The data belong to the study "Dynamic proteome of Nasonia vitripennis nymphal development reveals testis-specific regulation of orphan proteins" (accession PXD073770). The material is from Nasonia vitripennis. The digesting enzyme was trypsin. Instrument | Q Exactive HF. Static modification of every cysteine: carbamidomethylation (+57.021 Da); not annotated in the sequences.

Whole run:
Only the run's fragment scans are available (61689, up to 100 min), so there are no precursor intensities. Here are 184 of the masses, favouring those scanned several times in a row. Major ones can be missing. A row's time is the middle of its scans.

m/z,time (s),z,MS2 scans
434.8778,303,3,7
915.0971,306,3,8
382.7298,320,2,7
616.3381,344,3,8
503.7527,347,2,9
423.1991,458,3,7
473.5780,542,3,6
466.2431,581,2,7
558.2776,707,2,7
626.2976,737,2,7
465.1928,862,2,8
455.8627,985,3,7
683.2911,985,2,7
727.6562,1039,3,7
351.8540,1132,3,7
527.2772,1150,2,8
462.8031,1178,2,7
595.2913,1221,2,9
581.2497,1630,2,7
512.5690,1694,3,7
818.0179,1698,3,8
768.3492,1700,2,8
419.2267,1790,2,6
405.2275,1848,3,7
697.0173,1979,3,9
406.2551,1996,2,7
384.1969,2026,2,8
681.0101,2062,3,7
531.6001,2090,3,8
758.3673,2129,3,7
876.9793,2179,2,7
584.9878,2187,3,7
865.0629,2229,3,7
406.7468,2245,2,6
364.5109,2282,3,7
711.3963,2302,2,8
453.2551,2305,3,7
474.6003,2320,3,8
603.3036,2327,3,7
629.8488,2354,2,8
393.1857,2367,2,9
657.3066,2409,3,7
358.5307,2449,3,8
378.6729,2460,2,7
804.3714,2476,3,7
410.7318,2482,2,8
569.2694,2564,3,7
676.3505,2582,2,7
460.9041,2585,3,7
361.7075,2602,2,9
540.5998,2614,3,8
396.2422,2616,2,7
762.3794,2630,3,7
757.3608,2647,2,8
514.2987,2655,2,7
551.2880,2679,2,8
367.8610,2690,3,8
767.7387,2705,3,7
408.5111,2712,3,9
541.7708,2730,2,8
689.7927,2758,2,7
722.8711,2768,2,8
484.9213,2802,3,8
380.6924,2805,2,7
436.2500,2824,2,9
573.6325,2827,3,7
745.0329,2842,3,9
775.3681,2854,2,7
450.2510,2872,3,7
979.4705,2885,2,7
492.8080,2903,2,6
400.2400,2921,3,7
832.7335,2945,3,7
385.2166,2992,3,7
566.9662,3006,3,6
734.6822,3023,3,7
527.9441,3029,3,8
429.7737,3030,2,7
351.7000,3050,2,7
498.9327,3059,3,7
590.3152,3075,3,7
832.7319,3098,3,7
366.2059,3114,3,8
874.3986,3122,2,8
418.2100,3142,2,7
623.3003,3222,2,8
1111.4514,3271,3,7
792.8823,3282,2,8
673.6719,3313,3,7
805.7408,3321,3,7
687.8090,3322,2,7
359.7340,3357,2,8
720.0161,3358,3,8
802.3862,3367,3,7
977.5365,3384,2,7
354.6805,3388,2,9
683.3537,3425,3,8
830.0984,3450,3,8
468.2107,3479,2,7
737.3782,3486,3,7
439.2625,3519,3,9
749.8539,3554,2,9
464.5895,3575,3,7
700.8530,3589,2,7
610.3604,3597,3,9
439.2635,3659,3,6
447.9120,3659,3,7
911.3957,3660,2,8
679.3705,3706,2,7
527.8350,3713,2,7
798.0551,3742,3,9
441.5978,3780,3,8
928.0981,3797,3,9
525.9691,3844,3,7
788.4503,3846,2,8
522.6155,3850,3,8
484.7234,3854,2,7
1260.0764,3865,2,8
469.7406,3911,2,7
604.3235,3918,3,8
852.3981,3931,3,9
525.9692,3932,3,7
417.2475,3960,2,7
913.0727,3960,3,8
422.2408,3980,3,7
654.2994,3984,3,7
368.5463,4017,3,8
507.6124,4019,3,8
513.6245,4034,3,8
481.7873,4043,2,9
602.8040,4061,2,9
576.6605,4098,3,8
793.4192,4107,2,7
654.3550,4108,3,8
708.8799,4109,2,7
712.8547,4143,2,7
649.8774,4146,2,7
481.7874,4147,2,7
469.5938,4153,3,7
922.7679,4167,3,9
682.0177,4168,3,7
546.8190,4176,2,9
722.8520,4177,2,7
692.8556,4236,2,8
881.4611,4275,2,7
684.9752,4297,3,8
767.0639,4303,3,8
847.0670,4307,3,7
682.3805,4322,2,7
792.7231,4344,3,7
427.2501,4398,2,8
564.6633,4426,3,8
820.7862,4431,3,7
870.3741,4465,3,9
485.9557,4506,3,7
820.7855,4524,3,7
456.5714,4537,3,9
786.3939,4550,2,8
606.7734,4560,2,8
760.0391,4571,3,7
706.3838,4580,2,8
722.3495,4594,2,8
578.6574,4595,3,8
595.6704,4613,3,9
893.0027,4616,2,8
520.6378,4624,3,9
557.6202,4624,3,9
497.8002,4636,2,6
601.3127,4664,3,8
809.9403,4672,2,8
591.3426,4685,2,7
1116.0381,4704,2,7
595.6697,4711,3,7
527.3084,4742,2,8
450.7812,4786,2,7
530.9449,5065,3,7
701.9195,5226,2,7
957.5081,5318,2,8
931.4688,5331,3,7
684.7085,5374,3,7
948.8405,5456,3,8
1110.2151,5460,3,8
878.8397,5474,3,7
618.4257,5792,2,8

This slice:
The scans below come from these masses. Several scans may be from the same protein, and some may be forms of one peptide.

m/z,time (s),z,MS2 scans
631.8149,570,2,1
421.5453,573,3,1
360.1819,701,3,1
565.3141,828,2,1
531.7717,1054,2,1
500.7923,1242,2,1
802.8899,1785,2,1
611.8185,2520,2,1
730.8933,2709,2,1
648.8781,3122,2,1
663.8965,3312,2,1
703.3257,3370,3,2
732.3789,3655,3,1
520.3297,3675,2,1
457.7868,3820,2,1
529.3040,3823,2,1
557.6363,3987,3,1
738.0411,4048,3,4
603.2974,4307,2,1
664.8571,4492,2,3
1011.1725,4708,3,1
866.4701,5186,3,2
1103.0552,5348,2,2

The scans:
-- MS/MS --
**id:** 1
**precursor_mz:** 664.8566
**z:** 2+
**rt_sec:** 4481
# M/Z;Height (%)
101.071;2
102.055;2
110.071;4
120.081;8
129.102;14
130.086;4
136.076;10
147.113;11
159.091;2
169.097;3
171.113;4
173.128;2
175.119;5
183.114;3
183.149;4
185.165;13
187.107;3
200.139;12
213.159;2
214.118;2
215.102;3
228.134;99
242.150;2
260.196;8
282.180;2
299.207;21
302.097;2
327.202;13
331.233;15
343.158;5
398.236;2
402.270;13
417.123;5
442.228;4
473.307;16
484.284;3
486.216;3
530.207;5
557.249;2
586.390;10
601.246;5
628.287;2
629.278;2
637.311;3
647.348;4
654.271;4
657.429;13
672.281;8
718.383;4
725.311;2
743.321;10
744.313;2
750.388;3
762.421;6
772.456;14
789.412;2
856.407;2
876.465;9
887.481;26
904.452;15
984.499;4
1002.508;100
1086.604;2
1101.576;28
Proposed peptides:
* GGLVDDDALAAALK: very high, 99%
Peak assignments: 129.102 y1-H2O+ | 130.086 y1-NH3+ | 147.113 y1+ | 171.113 internal-GL | 185.165 internal-LV-CO | 187.107 internal-VD-CO | 200.139 a3+ | 213.159 internal-LV | 214.118 internal-AAA | 215.102 internal-VD | 228.134 b3+ | 260.196 y2+ | 299.207 a4+ | 302.097 internal-DDA | 327.202 b4+ | 331.233 y3+ | 402.270 y4+ | 417.123 internal-DDDA | 442.228 b5+ | 473.307 y5+ | 586.390 y6+ | 654.271 b7-H2O+ | 657.429 y7+ | 672.281 b7+ | 725.311 b8-H2O+ | 743.321 b8+ | 772.456 y8+ | 856.407 b9+ | 887.481 y9+ | 984.499 y10-H2O+ | 1002.508 y10+ | 1101.576 y11+
Likely co-fragmented peptide: RIVDYAADPLNGFNAVVR, charge 3, m/z 664.02; its peaks: 175.119 y1+ | 484.284 b4+ | 647.348 b5+ | 718.383 b6+ | 762.421 y7+ | 876.465 y8+ | 904.452 b8+ | 1086.604 y10+

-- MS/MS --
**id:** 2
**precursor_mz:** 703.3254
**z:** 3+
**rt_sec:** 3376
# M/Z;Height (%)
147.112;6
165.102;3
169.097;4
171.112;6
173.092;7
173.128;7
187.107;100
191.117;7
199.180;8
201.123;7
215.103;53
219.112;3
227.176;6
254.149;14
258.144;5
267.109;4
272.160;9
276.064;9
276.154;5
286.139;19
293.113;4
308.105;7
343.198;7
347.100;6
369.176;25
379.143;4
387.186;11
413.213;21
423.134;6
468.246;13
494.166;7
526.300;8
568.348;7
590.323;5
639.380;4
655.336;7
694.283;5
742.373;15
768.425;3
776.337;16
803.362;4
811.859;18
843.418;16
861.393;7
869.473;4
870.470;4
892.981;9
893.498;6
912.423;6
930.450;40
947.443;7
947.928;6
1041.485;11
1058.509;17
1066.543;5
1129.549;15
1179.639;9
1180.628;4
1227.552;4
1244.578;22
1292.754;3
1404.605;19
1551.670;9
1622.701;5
Proposed peptides:
* DVATVAFCDAQSTSEIHEK: very high, 99%
Peak assignments: 147.112 y1+ | 171.112 internal-VA | 173.092 internal-AT | 173.128 internal-TV-CO | 187.107 a2+ | 191.117 internal-AF-CO | 201.123 internal-TV | 215.103 b2+ | 219.112 internal-AF | 254.149 internal-VAT-H2O | 258.144 a3+ | 267.109 internal-HE | 272.160 internal-VAT | 276.064 internal-CD | 276.154 y2+ | 286.139 b3+ | 308.105 internal-FC | 343.198 internal-ATVA | 347.100 internal-CDA | 369.176 b4-H2O+ | 379.143 internal-AFC | 387.186 b4+ | 413.213 y3+ | 423.134 internal-FCD | 468.246 b5-H2O+ | 494.166 internal-AFCD | 526.300 y4+ | 655.336 y5+ | 742.373 y6+ | 776.337 y13++ | 811.859 y14++ | 843.418 y7+ | 861.393 y15++ | 930.450 y8+ | 947.443 y17++ | 1041.485 y9-NH3+ | 1058.509 y9+ | 1129.549 y10+ | 1227.552 y11-NH3+ | 1244.578 y11+ | 1404.605 y12+ | 1551.670 y13+ | 1622.701 y14+

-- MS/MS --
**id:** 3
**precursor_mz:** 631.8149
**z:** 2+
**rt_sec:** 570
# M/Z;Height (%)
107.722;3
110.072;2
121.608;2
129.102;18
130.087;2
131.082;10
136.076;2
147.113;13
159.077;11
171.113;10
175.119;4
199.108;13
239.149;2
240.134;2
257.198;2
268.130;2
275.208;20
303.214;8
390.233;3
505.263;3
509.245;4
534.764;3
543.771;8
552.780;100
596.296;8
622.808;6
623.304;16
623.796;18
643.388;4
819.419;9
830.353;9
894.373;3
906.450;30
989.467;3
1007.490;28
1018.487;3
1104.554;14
Proposed peptides:
* ASPTSSNIDDKK: very high, 99%
Peak assignments: 129.102 y1-H2O+ | 130.087 y1-NH3+ | 131.082 a2+ | 147.113 y1+ | 159.077 b2+ | 171.113 internal-PT-CO | 199.108 internal-PT | 257.198 y2-H2O+ | 275.208 y2+ | 390.233 y3+ | 505.263 y4+ | 543.771 y10-H2O++ | 552.780 y10++ | 596.296 y11++ | 622.808 prec-H2O++ | 623.304 prec-NH3++ | 819.419 y7+ | 906.450 y8+ | 1007.490 y9+ | 1104.554 y10+

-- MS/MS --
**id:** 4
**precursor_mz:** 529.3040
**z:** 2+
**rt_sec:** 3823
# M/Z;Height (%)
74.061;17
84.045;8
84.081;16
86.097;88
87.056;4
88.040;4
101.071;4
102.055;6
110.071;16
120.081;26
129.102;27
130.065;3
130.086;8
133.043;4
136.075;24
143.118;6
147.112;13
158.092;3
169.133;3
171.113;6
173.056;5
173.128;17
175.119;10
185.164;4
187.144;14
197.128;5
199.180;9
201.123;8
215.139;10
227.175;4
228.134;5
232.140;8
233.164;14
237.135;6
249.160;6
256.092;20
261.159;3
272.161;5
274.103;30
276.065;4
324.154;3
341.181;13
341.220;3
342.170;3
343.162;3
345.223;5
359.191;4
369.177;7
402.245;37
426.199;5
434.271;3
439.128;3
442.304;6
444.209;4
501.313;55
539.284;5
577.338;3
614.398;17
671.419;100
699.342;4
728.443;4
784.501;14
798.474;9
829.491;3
Proposed peptides:
* GDTLGIVGLGR: very high, 99%
Peak assignments: 74.061 imm T | 86.097 imm L/I | 88.040 imm D | 143.118 internal-LG-CO | 158.092 y1-NH3+ | 171.113 internal-LG | 173.056 b2+ | 175.119 y1+ | 187.144 internal-TL-CO | 197.128 internal-TL-H2O | 215.139 internal-TL | 228.134 internal-GLG | 232.140 y2+ | 256.092 b3-H2O+ | 272.161 internal-TLG | 274.103 b3+ | 345.223 y3+ | 369.177 b4-H2O+ | 402.245 y4+ | 426.199 b5-H2O+ | 434.271 y9-H2O++ | 444.209 b5+ | 501.313 y5+ | 539.284 b6-H2O+ | 614.398 y6+ | 671.419 y7+ | 784.501 y8+

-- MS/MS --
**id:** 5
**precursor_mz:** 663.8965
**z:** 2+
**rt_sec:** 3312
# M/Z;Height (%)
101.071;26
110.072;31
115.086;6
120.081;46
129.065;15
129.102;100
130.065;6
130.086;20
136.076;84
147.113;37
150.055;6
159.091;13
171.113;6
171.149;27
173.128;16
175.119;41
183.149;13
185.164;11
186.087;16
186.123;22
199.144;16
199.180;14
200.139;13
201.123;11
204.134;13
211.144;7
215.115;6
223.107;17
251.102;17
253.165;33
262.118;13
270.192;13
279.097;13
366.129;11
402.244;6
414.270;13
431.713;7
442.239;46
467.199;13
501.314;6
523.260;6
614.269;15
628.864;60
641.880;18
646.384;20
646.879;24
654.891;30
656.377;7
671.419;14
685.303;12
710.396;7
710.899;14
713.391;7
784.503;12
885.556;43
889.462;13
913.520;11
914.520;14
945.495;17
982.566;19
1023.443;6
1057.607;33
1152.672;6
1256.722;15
Compared with scan 4, the neutral mass is about 269.18 Da heavier. Shared peaks include scan 4's y1+, y4+, y5+, y7+ and y8+. Moved by the same mass: scan 4's b2+ to 442.239 (b4+ here), b5+ to 713.391 (b7+ here).
Proposed peptides:
* IRGDTLGIVGLGR: very high, 99%
Peak assignments: 175.119 y1+ | 215.115 y2-NH3+ | 253.165 b2-NH3+ | 270.192 b2+ | 402.244 y4+ | 442.239 b4+ | 501.314 y5+ | 654.891 prec-H2O++ | 656.377 b6+ | 671.419 y7+ | 713.391 b7+ | 784.503 y8+ | 885.556 y9+ | 982.566 b10+ | 1057.607 y11+ | 1152.672 b12+

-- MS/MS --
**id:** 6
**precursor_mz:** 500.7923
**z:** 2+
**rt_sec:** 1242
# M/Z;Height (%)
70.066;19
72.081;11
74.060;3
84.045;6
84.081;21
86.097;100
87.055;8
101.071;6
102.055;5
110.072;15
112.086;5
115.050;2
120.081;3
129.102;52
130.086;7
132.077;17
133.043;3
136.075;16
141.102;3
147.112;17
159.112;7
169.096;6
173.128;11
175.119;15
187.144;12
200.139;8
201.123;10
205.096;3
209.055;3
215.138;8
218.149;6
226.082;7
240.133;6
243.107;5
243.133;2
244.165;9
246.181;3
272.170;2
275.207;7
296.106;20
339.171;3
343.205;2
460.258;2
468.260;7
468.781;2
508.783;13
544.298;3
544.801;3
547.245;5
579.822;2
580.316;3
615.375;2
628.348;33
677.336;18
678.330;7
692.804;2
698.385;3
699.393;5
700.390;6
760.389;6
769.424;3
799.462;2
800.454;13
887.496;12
Proposed peptides:
* ISGQQQIVK: very high, 98%
Peak assignments: 72.081 imm V | 84.045 imm Q-NH3 | 84.081 imm K-NH3 | 86.097 imm L/I | 101.071 imm Q | 129.102 y1-H2O+ | 130.086 y1-NH3+ | 147.112 y1+ | 173.128 a2+ | 201.123 b2+ | 240.133 b3-H2O+ | 244.165 y4++ | 246.181 y2+ | 615.375 y5+ | 800.454 y7+ | 887.496 y8+

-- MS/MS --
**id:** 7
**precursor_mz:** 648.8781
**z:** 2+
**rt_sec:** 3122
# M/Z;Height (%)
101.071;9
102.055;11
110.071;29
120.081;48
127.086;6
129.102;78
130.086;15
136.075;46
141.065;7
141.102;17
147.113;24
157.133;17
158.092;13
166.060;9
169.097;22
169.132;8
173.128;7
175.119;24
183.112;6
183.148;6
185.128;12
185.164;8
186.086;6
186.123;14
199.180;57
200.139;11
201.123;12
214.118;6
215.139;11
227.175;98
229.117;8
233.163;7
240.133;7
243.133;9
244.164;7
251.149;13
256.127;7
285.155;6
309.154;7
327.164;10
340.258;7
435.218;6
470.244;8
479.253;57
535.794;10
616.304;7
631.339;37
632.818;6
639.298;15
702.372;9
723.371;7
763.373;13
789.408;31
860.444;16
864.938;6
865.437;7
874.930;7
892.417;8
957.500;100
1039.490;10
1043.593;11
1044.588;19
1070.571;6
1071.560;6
Proposed peptides:
* LIIPASAPVGGSSK: very high, 99%
Peak assignments: 129.102 y1-H2O+ | 130.086 y1-NH3+ | 141.102 internal-PA-CO | 147.113 y1+ | 169.097 internal-PA | 199.180 a2+ | 214.118 internal-VGG | 227.175 b2+ | 256.127 internal-PAS | 327.164 internal-PASA | 340.258 b3+ | 435.218 y5+ | 470.244 y11-H2O++ | 479.253 y11++ | 535.794 y12++ | 631.339 y7+ | 702.372 y8+ | 789.408 y9+ | 860.444 y10+ | 957.500 y11+ | 1070.571 y12+

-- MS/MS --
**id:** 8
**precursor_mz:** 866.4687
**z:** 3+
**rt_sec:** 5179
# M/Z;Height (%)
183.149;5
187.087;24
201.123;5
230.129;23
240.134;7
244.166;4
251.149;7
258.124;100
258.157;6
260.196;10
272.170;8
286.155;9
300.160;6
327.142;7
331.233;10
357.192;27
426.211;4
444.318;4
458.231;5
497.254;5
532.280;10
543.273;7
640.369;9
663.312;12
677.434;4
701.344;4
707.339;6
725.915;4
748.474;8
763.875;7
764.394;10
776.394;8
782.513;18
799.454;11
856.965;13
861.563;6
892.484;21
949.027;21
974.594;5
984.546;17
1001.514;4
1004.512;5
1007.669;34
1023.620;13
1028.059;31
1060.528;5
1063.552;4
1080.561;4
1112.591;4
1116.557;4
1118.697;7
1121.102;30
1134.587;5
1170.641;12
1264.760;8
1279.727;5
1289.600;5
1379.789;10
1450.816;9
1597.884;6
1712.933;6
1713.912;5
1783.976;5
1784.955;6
Proposed peptides:
* AWVWSALADFADEQPKPQLLAIK: high, 90%
Peak assignments: 230.129 a2+ | 258.124 b2+ | 260.196 y2+ | 286.155 internal-WV | 331.233 y3+ | 357.192 b3+ | 444.318 y4+ | 543.273 b4+ | 677.434 internal-PKPQLL | 701.344 b6+ | 725.915 y13++ | 782.513 y7+ | 799.454 y14++ | 856.965 y15++ | 892.484 y16++ | 949.027 y17++ | 984.546 y18++ | 1007.669 y9+ | 1028.059 y19++ | 1112.591 y20-NH3++ | 1118.697 y10-NH3+ | 1121.102 y20++ | 1170.641 y21++ | 1264.760 y11+ | 1379.789 y12+ | 1450.816 y13+ | 1597.884 y14+ | 1712.933 y15+ | 1783.976 y16+

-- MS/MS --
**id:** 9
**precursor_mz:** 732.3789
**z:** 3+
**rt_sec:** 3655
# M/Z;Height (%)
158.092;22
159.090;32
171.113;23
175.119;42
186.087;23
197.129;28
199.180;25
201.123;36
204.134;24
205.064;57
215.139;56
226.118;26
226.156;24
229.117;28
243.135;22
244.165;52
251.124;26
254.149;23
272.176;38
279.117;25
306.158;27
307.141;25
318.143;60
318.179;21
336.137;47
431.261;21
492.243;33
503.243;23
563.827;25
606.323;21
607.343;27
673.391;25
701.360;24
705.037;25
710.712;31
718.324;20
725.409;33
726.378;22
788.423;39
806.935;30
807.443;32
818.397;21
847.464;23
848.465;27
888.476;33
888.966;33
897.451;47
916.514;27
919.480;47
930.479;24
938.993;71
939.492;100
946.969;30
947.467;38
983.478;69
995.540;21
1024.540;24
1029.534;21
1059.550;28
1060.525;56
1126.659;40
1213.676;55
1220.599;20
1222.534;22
Proposed peptides: none found
Some peaks fit a peptide that may have been co-isolated: M[Oxidation]GLTYYHVSPLKDLEINGK, charge 3, m/z 732.05; its peaks: 204.134 y2+ | 205.064 b2+ | 318.179 y3+ | 431.261 y4+ | 673.391 y6+ | 916.514 y8+ | 1213.676 y11+

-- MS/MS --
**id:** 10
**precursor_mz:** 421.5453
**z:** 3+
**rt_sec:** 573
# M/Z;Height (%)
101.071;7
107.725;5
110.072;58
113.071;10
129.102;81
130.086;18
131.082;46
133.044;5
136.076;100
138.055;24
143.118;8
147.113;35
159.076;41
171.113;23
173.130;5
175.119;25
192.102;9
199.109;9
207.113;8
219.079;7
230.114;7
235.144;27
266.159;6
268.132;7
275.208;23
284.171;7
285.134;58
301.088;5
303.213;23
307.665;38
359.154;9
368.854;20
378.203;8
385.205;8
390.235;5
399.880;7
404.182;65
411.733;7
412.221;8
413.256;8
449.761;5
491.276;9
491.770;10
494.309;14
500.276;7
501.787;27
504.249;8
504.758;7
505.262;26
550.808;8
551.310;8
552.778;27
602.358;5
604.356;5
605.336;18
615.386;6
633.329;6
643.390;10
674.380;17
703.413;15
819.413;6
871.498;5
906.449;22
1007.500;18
The same neutral mass as scan 3, in a different charge state and at about the same time. Shared peaks include that scan's y1+, y2+, y3+, y4+, y7+, y8+, y9+ and y10++.
Proposed peptides:
* ASPTSSNIDDKK: very high, 99%
Peak assignments: 129.102 y1-H2O+ | 130.086 y1-NH3+ | 131.082 a2+ | 147.113 y1+ | 159.076 b2+ | 275.208 y2+ | 359.154 internal-DDK | 368.854 y10+++ | 390.235 y3+ | 504.249 y9++ | 505.262 y4+ | 552.778 y10++ | 819.413 y7+ | 906.449 y8+ | 1007.500 y9+

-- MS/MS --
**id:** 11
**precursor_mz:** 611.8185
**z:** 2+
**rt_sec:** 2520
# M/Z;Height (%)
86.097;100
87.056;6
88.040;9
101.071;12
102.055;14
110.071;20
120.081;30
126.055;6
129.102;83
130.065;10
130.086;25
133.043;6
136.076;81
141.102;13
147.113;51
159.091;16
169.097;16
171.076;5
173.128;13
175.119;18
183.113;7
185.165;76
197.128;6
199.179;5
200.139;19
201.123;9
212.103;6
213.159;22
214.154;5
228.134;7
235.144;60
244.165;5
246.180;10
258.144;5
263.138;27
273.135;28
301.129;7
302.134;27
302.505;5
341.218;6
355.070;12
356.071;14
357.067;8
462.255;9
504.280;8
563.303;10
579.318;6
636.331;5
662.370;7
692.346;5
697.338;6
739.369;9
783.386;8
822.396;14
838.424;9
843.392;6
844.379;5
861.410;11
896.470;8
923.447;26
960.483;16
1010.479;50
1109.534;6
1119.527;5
Proposed peptides:
* LVGDVNYESVK: very high, 99%
Peak assignments: 86.097 imm L/I | 87.056 imm N | 88.040 imm D | 102.055 imm E | 129.102 y1-H2O+ | 130.086 y1-NH3+ | 136.076 imm Y | 147.113 y1+ | 185.165 a2+ | 213.159 b2+ | 246.180 y2+ | 462.255 y4+ | 739.369 y6+ | 838.424 y7+ | 1010.479 y9+ | 1109.534 y10+

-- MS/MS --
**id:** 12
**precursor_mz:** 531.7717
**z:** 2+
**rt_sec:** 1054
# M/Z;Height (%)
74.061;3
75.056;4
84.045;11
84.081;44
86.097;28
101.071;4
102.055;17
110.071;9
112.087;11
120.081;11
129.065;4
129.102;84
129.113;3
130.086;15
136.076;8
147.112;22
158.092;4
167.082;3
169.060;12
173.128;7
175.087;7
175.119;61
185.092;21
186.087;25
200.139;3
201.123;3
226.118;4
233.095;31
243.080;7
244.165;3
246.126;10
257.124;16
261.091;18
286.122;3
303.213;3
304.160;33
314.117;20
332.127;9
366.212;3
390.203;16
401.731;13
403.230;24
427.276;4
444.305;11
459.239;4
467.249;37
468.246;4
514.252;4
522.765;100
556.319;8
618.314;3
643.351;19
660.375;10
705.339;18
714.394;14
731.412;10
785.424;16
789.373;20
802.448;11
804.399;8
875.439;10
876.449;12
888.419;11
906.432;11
Proposed peptides:
* EMAASEIRR: very high, 99%
Peak assignments: 84.045 imm E-H2O | 86.097 imm L/I | 102.055 a1+ | 112.087 imm R-NH3 | 129.113 imm R | 158.092 y1-NH3+ | 175.119 y1+ | 233.095 a2+ | 243.080 b2-H2O+ | 261.091 b2+ | 314.117 b3-H2O+ | 332.127 b3+ | 366.212 y6++ | 401.731 y7++ | 427.276 y3-NH3+ | 444.305 y3+ | 467.249 y8++ | 522.765 prec-H2O++ | 556.319 y4-NH3+ | 643.351 y5-NH3+ | 660.375 y5+ | 714.394 y6-NH3+ | 731.412 y6+ | 785.424 y7-NH3+ | 802.448 y7+ | 888.419 b8+

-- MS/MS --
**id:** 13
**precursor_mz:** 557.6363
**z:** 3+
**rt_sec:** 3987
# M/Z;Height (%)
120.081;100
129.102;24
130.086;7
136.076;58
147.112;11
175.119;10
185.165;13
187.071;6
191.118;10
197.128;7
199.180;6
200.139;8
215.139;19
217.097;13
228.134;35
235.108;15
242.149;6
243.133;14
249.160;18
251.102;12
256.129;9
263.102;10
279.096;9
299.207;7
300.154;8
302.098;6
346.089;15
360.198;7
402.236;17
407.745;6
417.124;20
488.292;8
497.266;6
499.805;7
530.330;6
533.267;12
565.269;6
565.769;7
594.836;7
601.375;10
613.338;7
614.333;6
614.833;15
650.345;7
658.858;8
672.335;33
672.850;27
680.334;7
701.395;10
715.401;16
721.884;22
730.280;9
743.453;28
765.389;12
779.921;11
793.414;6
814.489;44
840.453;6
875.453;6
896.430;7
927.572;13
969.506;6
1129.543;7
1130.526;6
Proposed peptides:
* GGLVDDDALAAALKQGR picked at isotope +1: very high, 99%
Peak assignments: 175.119 y1+ | 200.139 a3+ | 228.134 b3+ | 300.154 internal-DAL | 302.098 internal-DDA | 346.089 internal-DDD | 360.198 y3+ | 407.745 y8++ | 417.124 internal-DDDA | 488.292 y4+ | 499.805 y10++ | 601.375 y5+ | 614.833 y12++ | 721.884 y14++ | 743.453 y7+ | 814.489 y8+ | 927.572 y9+

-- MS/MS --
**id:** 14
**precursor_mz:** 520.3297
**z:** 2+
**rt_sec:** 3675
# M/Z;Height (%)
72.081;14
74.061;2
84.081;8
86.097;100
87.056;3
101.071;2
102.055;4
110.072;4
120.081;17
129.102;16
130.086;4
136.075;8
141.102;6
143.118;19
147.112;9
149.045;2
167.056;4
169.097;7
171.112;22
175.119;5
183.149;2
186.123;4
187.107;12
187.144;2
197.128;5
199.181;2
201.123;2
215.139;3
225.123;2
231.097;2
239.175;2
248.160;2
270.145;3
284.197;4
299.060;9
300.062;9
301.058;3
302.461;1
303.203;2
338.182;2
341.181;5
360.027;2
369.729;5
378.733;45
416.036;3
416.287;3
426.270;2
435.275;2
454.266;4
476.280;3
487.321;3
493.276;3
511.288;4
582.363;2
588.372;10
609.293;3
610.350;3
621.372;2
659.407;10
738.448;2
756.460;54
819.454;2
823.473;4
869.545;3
Proposed peptides:
* GIIPATALGVK: very high, 99%
Peak assignments: 72.081 imm V | 74.061 imm T | 84.081 imm K-NH3 | 86.097 imm L/I | 129.102 y1-H2O+ | 130.086 y1-NH3+ | 141.102 internal-PA-CO | 143.118 a2+ | 147.112 y1+ | 169.097 internal-PA | 171.112 b2+ | 270.145 internal-PAT | 284.197 b3+ | 303.203 y3+ | 341.181 internal-PATA | 369.729 y8-H2O++ | 378.733 y8++ | 416.287 y4+ | 426.270 y9-H2O++ | 435.275 y9++ | 454.266 internal-PATAL | 487.321 y5+ | 511.288 internal-PATALG | 588.372 y6+ | 659.407 y7+ | 738.448 y8-H2O+ | 756.460 y8+ | 869.545 y9+

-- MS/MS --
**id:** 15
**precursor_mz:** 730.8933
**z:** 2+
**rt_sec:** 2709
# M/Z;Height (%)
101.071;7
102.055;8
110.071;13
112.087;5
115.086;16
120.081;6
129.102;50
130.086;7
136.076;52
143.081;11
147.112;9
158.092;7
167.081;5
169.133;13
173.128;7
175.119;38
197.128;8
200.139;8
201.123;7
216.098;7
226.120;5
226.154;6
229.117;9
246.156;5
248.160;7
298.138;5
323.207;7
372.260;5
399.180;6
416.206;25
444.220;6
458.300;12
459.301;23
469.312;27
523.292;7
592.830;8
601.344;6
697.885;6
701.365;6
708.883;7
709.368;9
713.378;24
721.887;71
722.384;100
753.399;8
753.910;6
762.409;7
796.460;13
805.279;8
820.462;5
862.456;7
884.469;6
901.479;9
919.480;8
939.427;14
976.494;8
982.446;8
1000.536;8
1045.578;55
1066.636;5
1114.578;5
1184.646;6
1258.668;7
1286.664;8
Proposed peptides:
* QMRPGAFLVNTAR: very high, 99%
Peak assignments: 101.071 a1+ | 112.087 imm R-NH3 | 120.081 imm F | 158.092 y1-NH3+ | 175.119 y1+ | 216.098 internal-NT | 226.120 internal-PGA | 246.156 y2+ | 399.180 b3-NH3+ | 416.206 b3+ | 444.220 y4-NH3+ | 523.292 y10++ | 592.830 y11-NH3++ | 601.344 y11++ | 721.887 prec-H2O++ | 722.384 prec-NH3++ | 820.462 y7+ | 901.479 b8+ | 1000.536 b9+ | 1045.578 y10+ | 1114.578 b10+ | 1184.646 y11-NH3+ | 1258.668 a12+ | 1286.664 b12+

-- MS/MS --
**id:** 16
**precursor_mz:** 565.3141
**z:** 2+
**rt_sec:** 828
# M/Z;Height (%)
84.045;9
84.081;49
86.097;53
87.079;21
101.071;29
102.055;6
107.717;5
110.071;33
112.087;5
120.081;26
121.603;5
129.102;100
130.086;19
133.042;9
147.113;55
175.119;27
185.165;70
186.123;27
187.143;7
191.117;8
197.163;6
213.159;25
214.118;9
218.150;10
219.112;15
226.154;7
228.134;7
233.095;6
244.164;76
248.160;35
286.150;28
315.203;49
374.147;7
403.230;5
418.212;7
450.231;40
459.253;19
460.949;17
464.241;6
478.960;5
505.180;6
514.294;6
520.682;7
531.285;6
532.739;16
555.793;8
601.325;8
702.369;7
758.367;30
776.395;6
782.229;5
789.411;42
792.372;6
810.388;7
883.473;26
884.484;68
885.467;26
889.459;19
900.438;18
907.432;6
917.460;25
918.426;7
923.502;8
Proposed peptides:
* LVQSTSAQPAK: very high, 99%
Peak assignments: 84.045 imm Q-NH3 | 84.081 imm K-NH3 | 86.097 imm L/I | 101.071 imm Q | 129.102 y1-H2O+ | 130.086 y1-NH3+ | 147.113 y1+ | 185.165 a2+ | 213.159 b2+ | 218.150 y2+ | 315.203 y3+ | 450.231 y9-H2O++ | 514.294 y5+ | 601.325 y6+ | 702.369 y7+ | 789.411 y8+ | 900.438 y9-NH3+ | 917.460 y9+

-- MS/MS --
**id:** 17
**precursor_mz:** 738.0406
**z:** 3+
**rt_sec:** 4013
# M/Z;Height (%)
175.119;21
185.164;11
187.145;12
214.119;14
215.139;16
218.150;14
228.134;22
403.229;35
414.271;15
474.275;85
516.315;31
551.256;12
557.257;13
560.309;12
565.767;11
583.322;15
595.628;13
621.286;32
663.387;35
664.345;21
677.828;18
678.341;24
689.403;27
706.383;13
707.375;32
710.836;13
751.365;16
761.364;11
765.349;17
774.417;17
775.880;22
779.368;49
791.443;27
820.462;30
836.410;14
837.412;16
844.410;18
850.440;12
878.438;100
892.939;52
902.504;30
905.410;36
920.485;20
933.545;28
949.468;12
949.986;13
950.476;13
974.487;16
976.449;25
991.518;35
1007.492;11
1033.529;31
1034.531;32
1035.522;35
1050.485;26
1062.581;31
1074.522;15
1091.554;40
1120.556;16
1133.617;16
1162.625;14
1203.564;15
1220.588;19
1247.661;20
Proposed peptides:
* LGEHNIDVLEGNEQFINAAK picked at isotope +1: high, 90%
Peak assignments: 218.150 y2+ | 403.229 y4+ | 516.315 y5+ | 551.256 b5+ | 663.387 y6+ | 664.345 b6+ | 710.836 b13++ | 761.364 b7-H2O+ | 774.417 y7-NH3+ | 779.368 b7+ | 791.443 y7+ | 850.440 a8+ | 878.438 b8+ | 920.485 y8+ | 974.487 b9-NH3+ | 991.518 b9+ | 1034.531 y9+ | 1074.522 y10-NH3+ | 1091.554 y10+ | 1120.556 b10+ | 1203.564 y11-NH3+ | 1220.588 y11+

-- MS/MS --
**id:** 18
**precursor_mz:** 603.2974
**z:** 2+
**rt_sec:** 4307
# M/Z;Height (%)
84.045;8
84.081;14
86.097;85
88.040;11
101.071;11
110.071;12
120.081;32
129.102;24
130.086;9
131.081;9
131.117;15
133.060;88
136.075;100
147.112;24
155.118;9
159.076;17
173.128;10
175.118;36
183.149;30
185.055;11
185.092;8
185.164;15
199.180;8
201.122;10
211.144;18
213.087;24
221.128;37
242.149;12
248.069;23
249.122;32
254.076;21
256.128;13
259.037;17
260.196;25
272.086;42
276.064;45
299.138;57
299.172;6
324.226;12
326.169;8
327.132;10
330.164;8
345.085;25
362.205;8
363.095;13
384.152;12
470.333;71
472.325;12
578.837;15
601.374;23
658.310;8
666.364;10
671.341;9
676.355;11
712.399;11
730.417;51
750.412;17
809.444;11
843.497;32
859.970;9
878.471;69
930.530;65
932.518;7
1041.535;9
Proposed peptides:
* DCSIEMPILK: very high, 99%
Peak assignments: 84.045 imm E-H2O | 84.081 imm K-NH3 | 86.097 imm L/I | 88.040 a1+ | 129.102 y1-H2O+ | 130.086 y1-NH3+ | 147.112 y1+ | 248.069 a2+ | 260.196 y2+ | 276.064 b2+ | 324.226 internal-PIL | 330.164 internal-SIE | 345.085 b3-H2O+ | 363.095 b3+ | 470.333 y4+ | 601.374 y5+ | 712.399 y6-H2O+ | 730.417 y6+ | 843.497 y7+ | 930.530 y8+

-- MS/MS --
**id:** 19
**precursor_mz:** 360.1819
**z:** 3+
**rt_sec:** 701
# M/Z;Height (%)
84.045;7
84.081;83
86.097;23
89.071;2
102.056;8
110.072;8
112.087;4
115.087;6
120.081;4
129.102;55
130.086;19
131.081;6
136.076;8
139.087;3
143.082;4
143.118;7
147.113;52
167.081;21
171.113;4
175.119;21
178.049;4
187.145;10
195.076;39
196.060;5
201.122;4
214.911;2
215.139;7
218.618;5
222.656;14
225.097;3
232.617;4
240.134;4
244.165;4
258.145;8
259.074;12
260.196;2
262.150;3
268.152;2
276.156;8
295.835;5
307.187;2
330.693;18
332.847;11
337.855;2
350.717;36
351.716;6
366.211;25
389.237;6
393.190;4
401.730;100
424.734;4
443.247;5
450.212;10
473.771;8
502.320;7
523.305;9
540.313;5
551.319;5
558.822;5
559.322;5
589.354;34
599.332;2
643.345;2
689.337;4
Against scan 12, this peptide measures about 16.00 Da heavier. Shared peaks include that scan's y1+, y6++ and y7++.
Proposed peptides:
* EM[Oxidation]AASEIRR: very high, 99%
Peak assignments: 84.045 imm E-H2O | 86.097 imm L/I | 102.056 a1+ | 112.087 imm R-NH3 | 175.119 y1+ | 222.656 y3++ | 259.074 b2-H2O+ | 330.693 y5++ | 366.211 y6++ | 401.730 y7++ | 643.345 y5-NH3+

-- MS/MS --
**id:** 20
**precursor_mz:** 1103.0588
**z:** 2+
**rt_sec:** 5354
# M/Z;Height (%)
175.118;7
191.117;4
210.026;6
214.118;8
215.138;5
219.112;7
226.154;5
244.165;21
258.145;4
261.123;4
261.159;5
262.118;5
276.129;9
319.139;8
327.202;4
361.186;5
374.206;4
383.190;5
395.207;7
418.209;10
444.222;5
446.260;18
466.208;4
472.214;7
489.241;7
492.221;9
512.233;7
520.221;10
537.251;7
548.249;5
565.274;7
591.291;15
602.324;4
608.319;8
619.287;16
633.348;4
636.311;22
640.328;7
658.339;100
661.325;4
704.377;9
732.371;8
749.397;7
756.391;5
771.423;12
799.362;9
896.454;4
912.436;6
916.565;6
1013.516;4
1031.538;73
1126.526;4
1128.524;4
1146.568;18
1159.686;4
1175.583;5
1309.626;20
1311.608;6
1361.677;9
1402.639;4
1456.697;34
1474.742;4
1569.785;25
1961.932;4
Proposed peptides:
* AFGFNVIFYDPYLPDGIEK: high, 90%
Peak assignments: 191.117 a2+ | 214.118 internal-NV | 219.112 b2+ | 258.145 y2-H2O+ | 261.123 internal-PY | 261.159 internal-IF | 262.118 internal-FN | 319.139 internal-GFN | 327.202 internal-NVI | 361.186 internal-FNV | 374.206 internal-PYL | 383.190 internal-LPDG | 418.209 internal-GFNV | 446.260 y4+ | 466.208 internal-FGFN | 512.233 internal-PDGIE | 520.221 b5-NH3+ | 565.274 y10-NH3++ | 608.319 a6+ | 619.287 b6-NH3+ | 636.311 b6+ | 640.328 y6-H2O+ | 658.339 y6+ | 732.371 b7-NH3+ | 749.397 b7+ | 771.423 y7+ | 1031.538 y9+ | 1146.568 y10+ | 1309.626 y11+ | 1456.697 y12+ | 1569.785 y13+

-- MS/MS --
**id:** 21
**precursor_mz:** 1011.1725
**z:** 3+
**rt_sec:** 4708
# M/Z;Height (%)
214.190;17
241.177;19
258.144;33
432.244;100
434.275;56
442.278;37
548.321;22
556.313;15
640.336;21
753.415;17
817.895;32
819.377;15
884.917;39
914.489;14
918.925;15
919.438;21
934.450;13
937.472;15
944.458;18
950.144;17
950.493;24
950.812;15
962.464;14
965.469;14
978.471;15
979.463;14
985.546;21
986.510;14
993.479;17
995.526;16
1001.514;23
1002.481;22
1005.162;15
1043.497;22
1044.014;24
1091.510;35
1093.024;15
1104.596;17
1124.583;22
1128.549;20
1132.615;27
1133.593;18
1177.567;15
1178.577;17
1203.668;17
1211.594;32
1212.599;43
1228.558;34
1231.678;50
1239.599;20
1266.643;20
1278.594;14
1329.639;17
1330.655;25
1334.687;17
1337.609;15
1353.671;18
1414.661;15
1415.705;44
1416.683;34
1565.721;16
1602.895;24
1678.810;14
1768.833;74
Proposed peptides: no reliable match

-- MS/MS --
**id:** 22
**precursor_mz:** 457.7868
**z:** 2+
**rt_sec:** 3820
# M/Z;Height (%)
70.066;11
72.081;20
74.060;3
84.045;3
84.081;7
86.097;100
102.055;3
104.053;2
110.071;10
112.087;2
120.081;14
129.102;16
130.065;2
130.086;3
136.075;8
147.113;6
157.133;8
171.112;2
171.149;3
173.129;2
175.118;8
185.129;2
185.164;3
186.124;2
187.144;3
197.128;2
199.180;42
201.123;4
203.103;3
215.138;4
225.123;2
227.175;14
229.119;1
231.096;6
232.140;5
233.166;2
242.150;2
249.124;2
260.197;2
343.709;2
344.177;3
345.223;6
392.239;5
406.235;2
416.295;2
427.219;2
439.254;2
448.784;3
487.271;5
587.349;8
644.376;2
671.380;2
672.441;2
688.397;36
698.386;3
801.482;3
Proposed peptides:
* LLTEILGR: very high, 99%
Peak assignments: 74.060 imm T | 84.045 imm E-H2O | 86.097 imm L/I | 102.055 imm E | 112.087 imm R-NH3 | 171.112 internal-LG | 175.118 y1+ | 187.144 internal-LT-CO | 197.128 internal-LT-H2O | 199.180 a2+ | 203.103 internal-TE-CO | 215.138 internal-LT | 227.175 b2+ | 231.096 internal-TE | 232.140 y2+ | 345.223 y3+ | 392.239 y7-H2O++ | 439.254 b4-H2O+ | 448.784 prec-H2O++ | 587.349 y5+ | 688.397 y6+ | 801.482 y7+

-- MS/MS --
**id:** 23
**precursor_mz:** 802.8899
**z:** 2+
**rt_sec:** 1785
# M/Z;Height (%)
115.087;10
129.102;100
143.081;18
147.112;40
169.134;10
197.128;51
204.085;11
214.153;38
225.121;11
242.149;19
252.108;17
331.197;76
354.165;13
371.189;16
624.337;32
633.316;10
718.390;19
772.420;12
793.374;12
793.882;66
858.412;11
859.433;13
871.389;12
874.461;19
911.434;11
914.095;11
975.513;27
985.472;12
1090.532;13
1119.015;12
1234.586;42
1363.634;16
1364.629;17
Proposed peptides:
* QLESGDTAGLNSTPSK: very high, 99%
Peak assignments: 129.102 y1-H2O+ | 147.112 y1+ | 214.153 a2+ | 225.121 b2-NH3+ | 242.149 b2+ | 331.197 y3+ | 354.165 b3-NH3+ | 371.189 b3+ | 633.316 y6+ | 793.882 prec-H2O++ | 874.461 y9+ | 975.513 y10+ | 1090.532 y11+ | 1234.586 y13+ | 1363.634 y14+ | 1364.629 y14+ M+1

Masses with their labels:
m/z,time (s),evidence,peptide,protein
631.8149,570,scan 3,ASPTSSNIDDKK,Ran-specific GTPase-activating protein (A0A7M7LUZ9)
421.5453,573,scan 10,ASPTSSNIDDKK,Ran-specific GTPase-activating protein (A0A7M7LUZ9)
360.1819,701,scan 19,EM[Oxidation]AASEIRR,C-terminal-binding protein (A0A7M7IU58)
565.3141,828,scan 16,LVQSTSAQPAK,CRC domain-containing protein (A0A7M7LRN9)
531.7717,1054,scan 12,EMAASEIRR,C-terminal-binding protein (A0A7M7IU58)
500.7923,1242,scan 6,ISGQQQIVK,CRC domain-containing protein (A0A7M7LRN9)
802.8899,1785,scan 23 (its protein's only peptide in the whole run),QLESGDTAGLNSTPSK,CCR4-NOT transcription complex subunit 11 (A0A7M7G6F5) (rests on one peptide)
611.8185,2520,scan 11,LVGDVNYESVK,methenyltetrahydrofolate cyclohydrolase (A0A7M7QSM1)
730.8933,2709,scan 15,QMRPGAFLVNTAR,C-terminal-binding protein (A0A7M7IU58)
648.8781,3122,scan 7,LIIPASAPVGGSSK,CRC domain-containing protein (A0A7M7LRN9)
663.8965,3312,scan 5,IRGDTLGIVGLGR,C-terminal-binding protein (A0A7M7IU58)
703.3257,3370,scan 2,DVATVAFCDAQSTSEIHEK,C-terminal-binding protein (A0A7M7IU58)
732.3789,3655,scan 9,no label,-
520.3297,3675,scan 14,GIIPATALGVK,methenyltetrahydrofolate cyclohydrolase (A0A7M7QSM1)
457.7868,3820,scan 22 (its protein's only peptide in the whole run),LLTEILGR,Cleavage and polyadenylation specificity factor subunit 5 (A0A7M7PWD7) (rests on one peptide)
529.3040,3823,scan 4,GDTLGIVGLGR,C-terminal-binding protein (A0A7M7IU58)
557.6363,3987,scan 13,GGLVDDDALAAALKQGR picked at isotope +1,C-terminal-binding protein (A0A7M7IU58)
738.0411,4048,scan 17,LGEHNIDVLEGNEQFINAAK picked at isotope +1,"Trypsin (P00761) of Sus scrofa, a contaminant"
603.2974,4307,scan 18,DCSIEMPILK,C-terminal-binding protein (A0A7M7IU58)
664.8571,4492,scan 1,GGLVDDDALAAALK,C-terminal-binding protein (A0A7M7IU58)
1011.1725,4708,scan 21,no label,-
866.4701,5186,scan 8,AWVWSALADFADEQPKPQLLAIK,Ran-specific GTPase-activating protein (A0A7M7LUZ9)
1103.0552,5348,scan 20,AFGFNVIFYDPYLPDGIEK,C-terminal-binding protein (A0A7M7IU58)

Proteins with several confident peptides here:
- Scans 1, 2, 4, 5, 12, 13, 15, 18, 19 and 20: 9 peptides of C-terminal-binding protein (A0A7M7IU58). These scans cover residues 38-66, 173-185, 196-214, 255-284 and 335-343 of its 473 residues.
- Scans 3, 8 and 10: 2 peptides of Ran-specific GTPase-activating protein (100120568, A0A7M7LUZ9). These scans cover residues 130-152 and 211-222 of its 254 residues.
- Scans 6, 7 and 16: 3 peptides of CRC domain-containing protein (100123709, A0A7M7LRN9). These scans cover residues 321-331, 454-462 and 489-502 of its 818 residues.
- Scans 11 and 14: 2 peptides of methenyltetrahydrofolate cyclohydrolase (A0A7M7QSM1). These scans cover residues 162-172 and 279-289 of its 327 residues.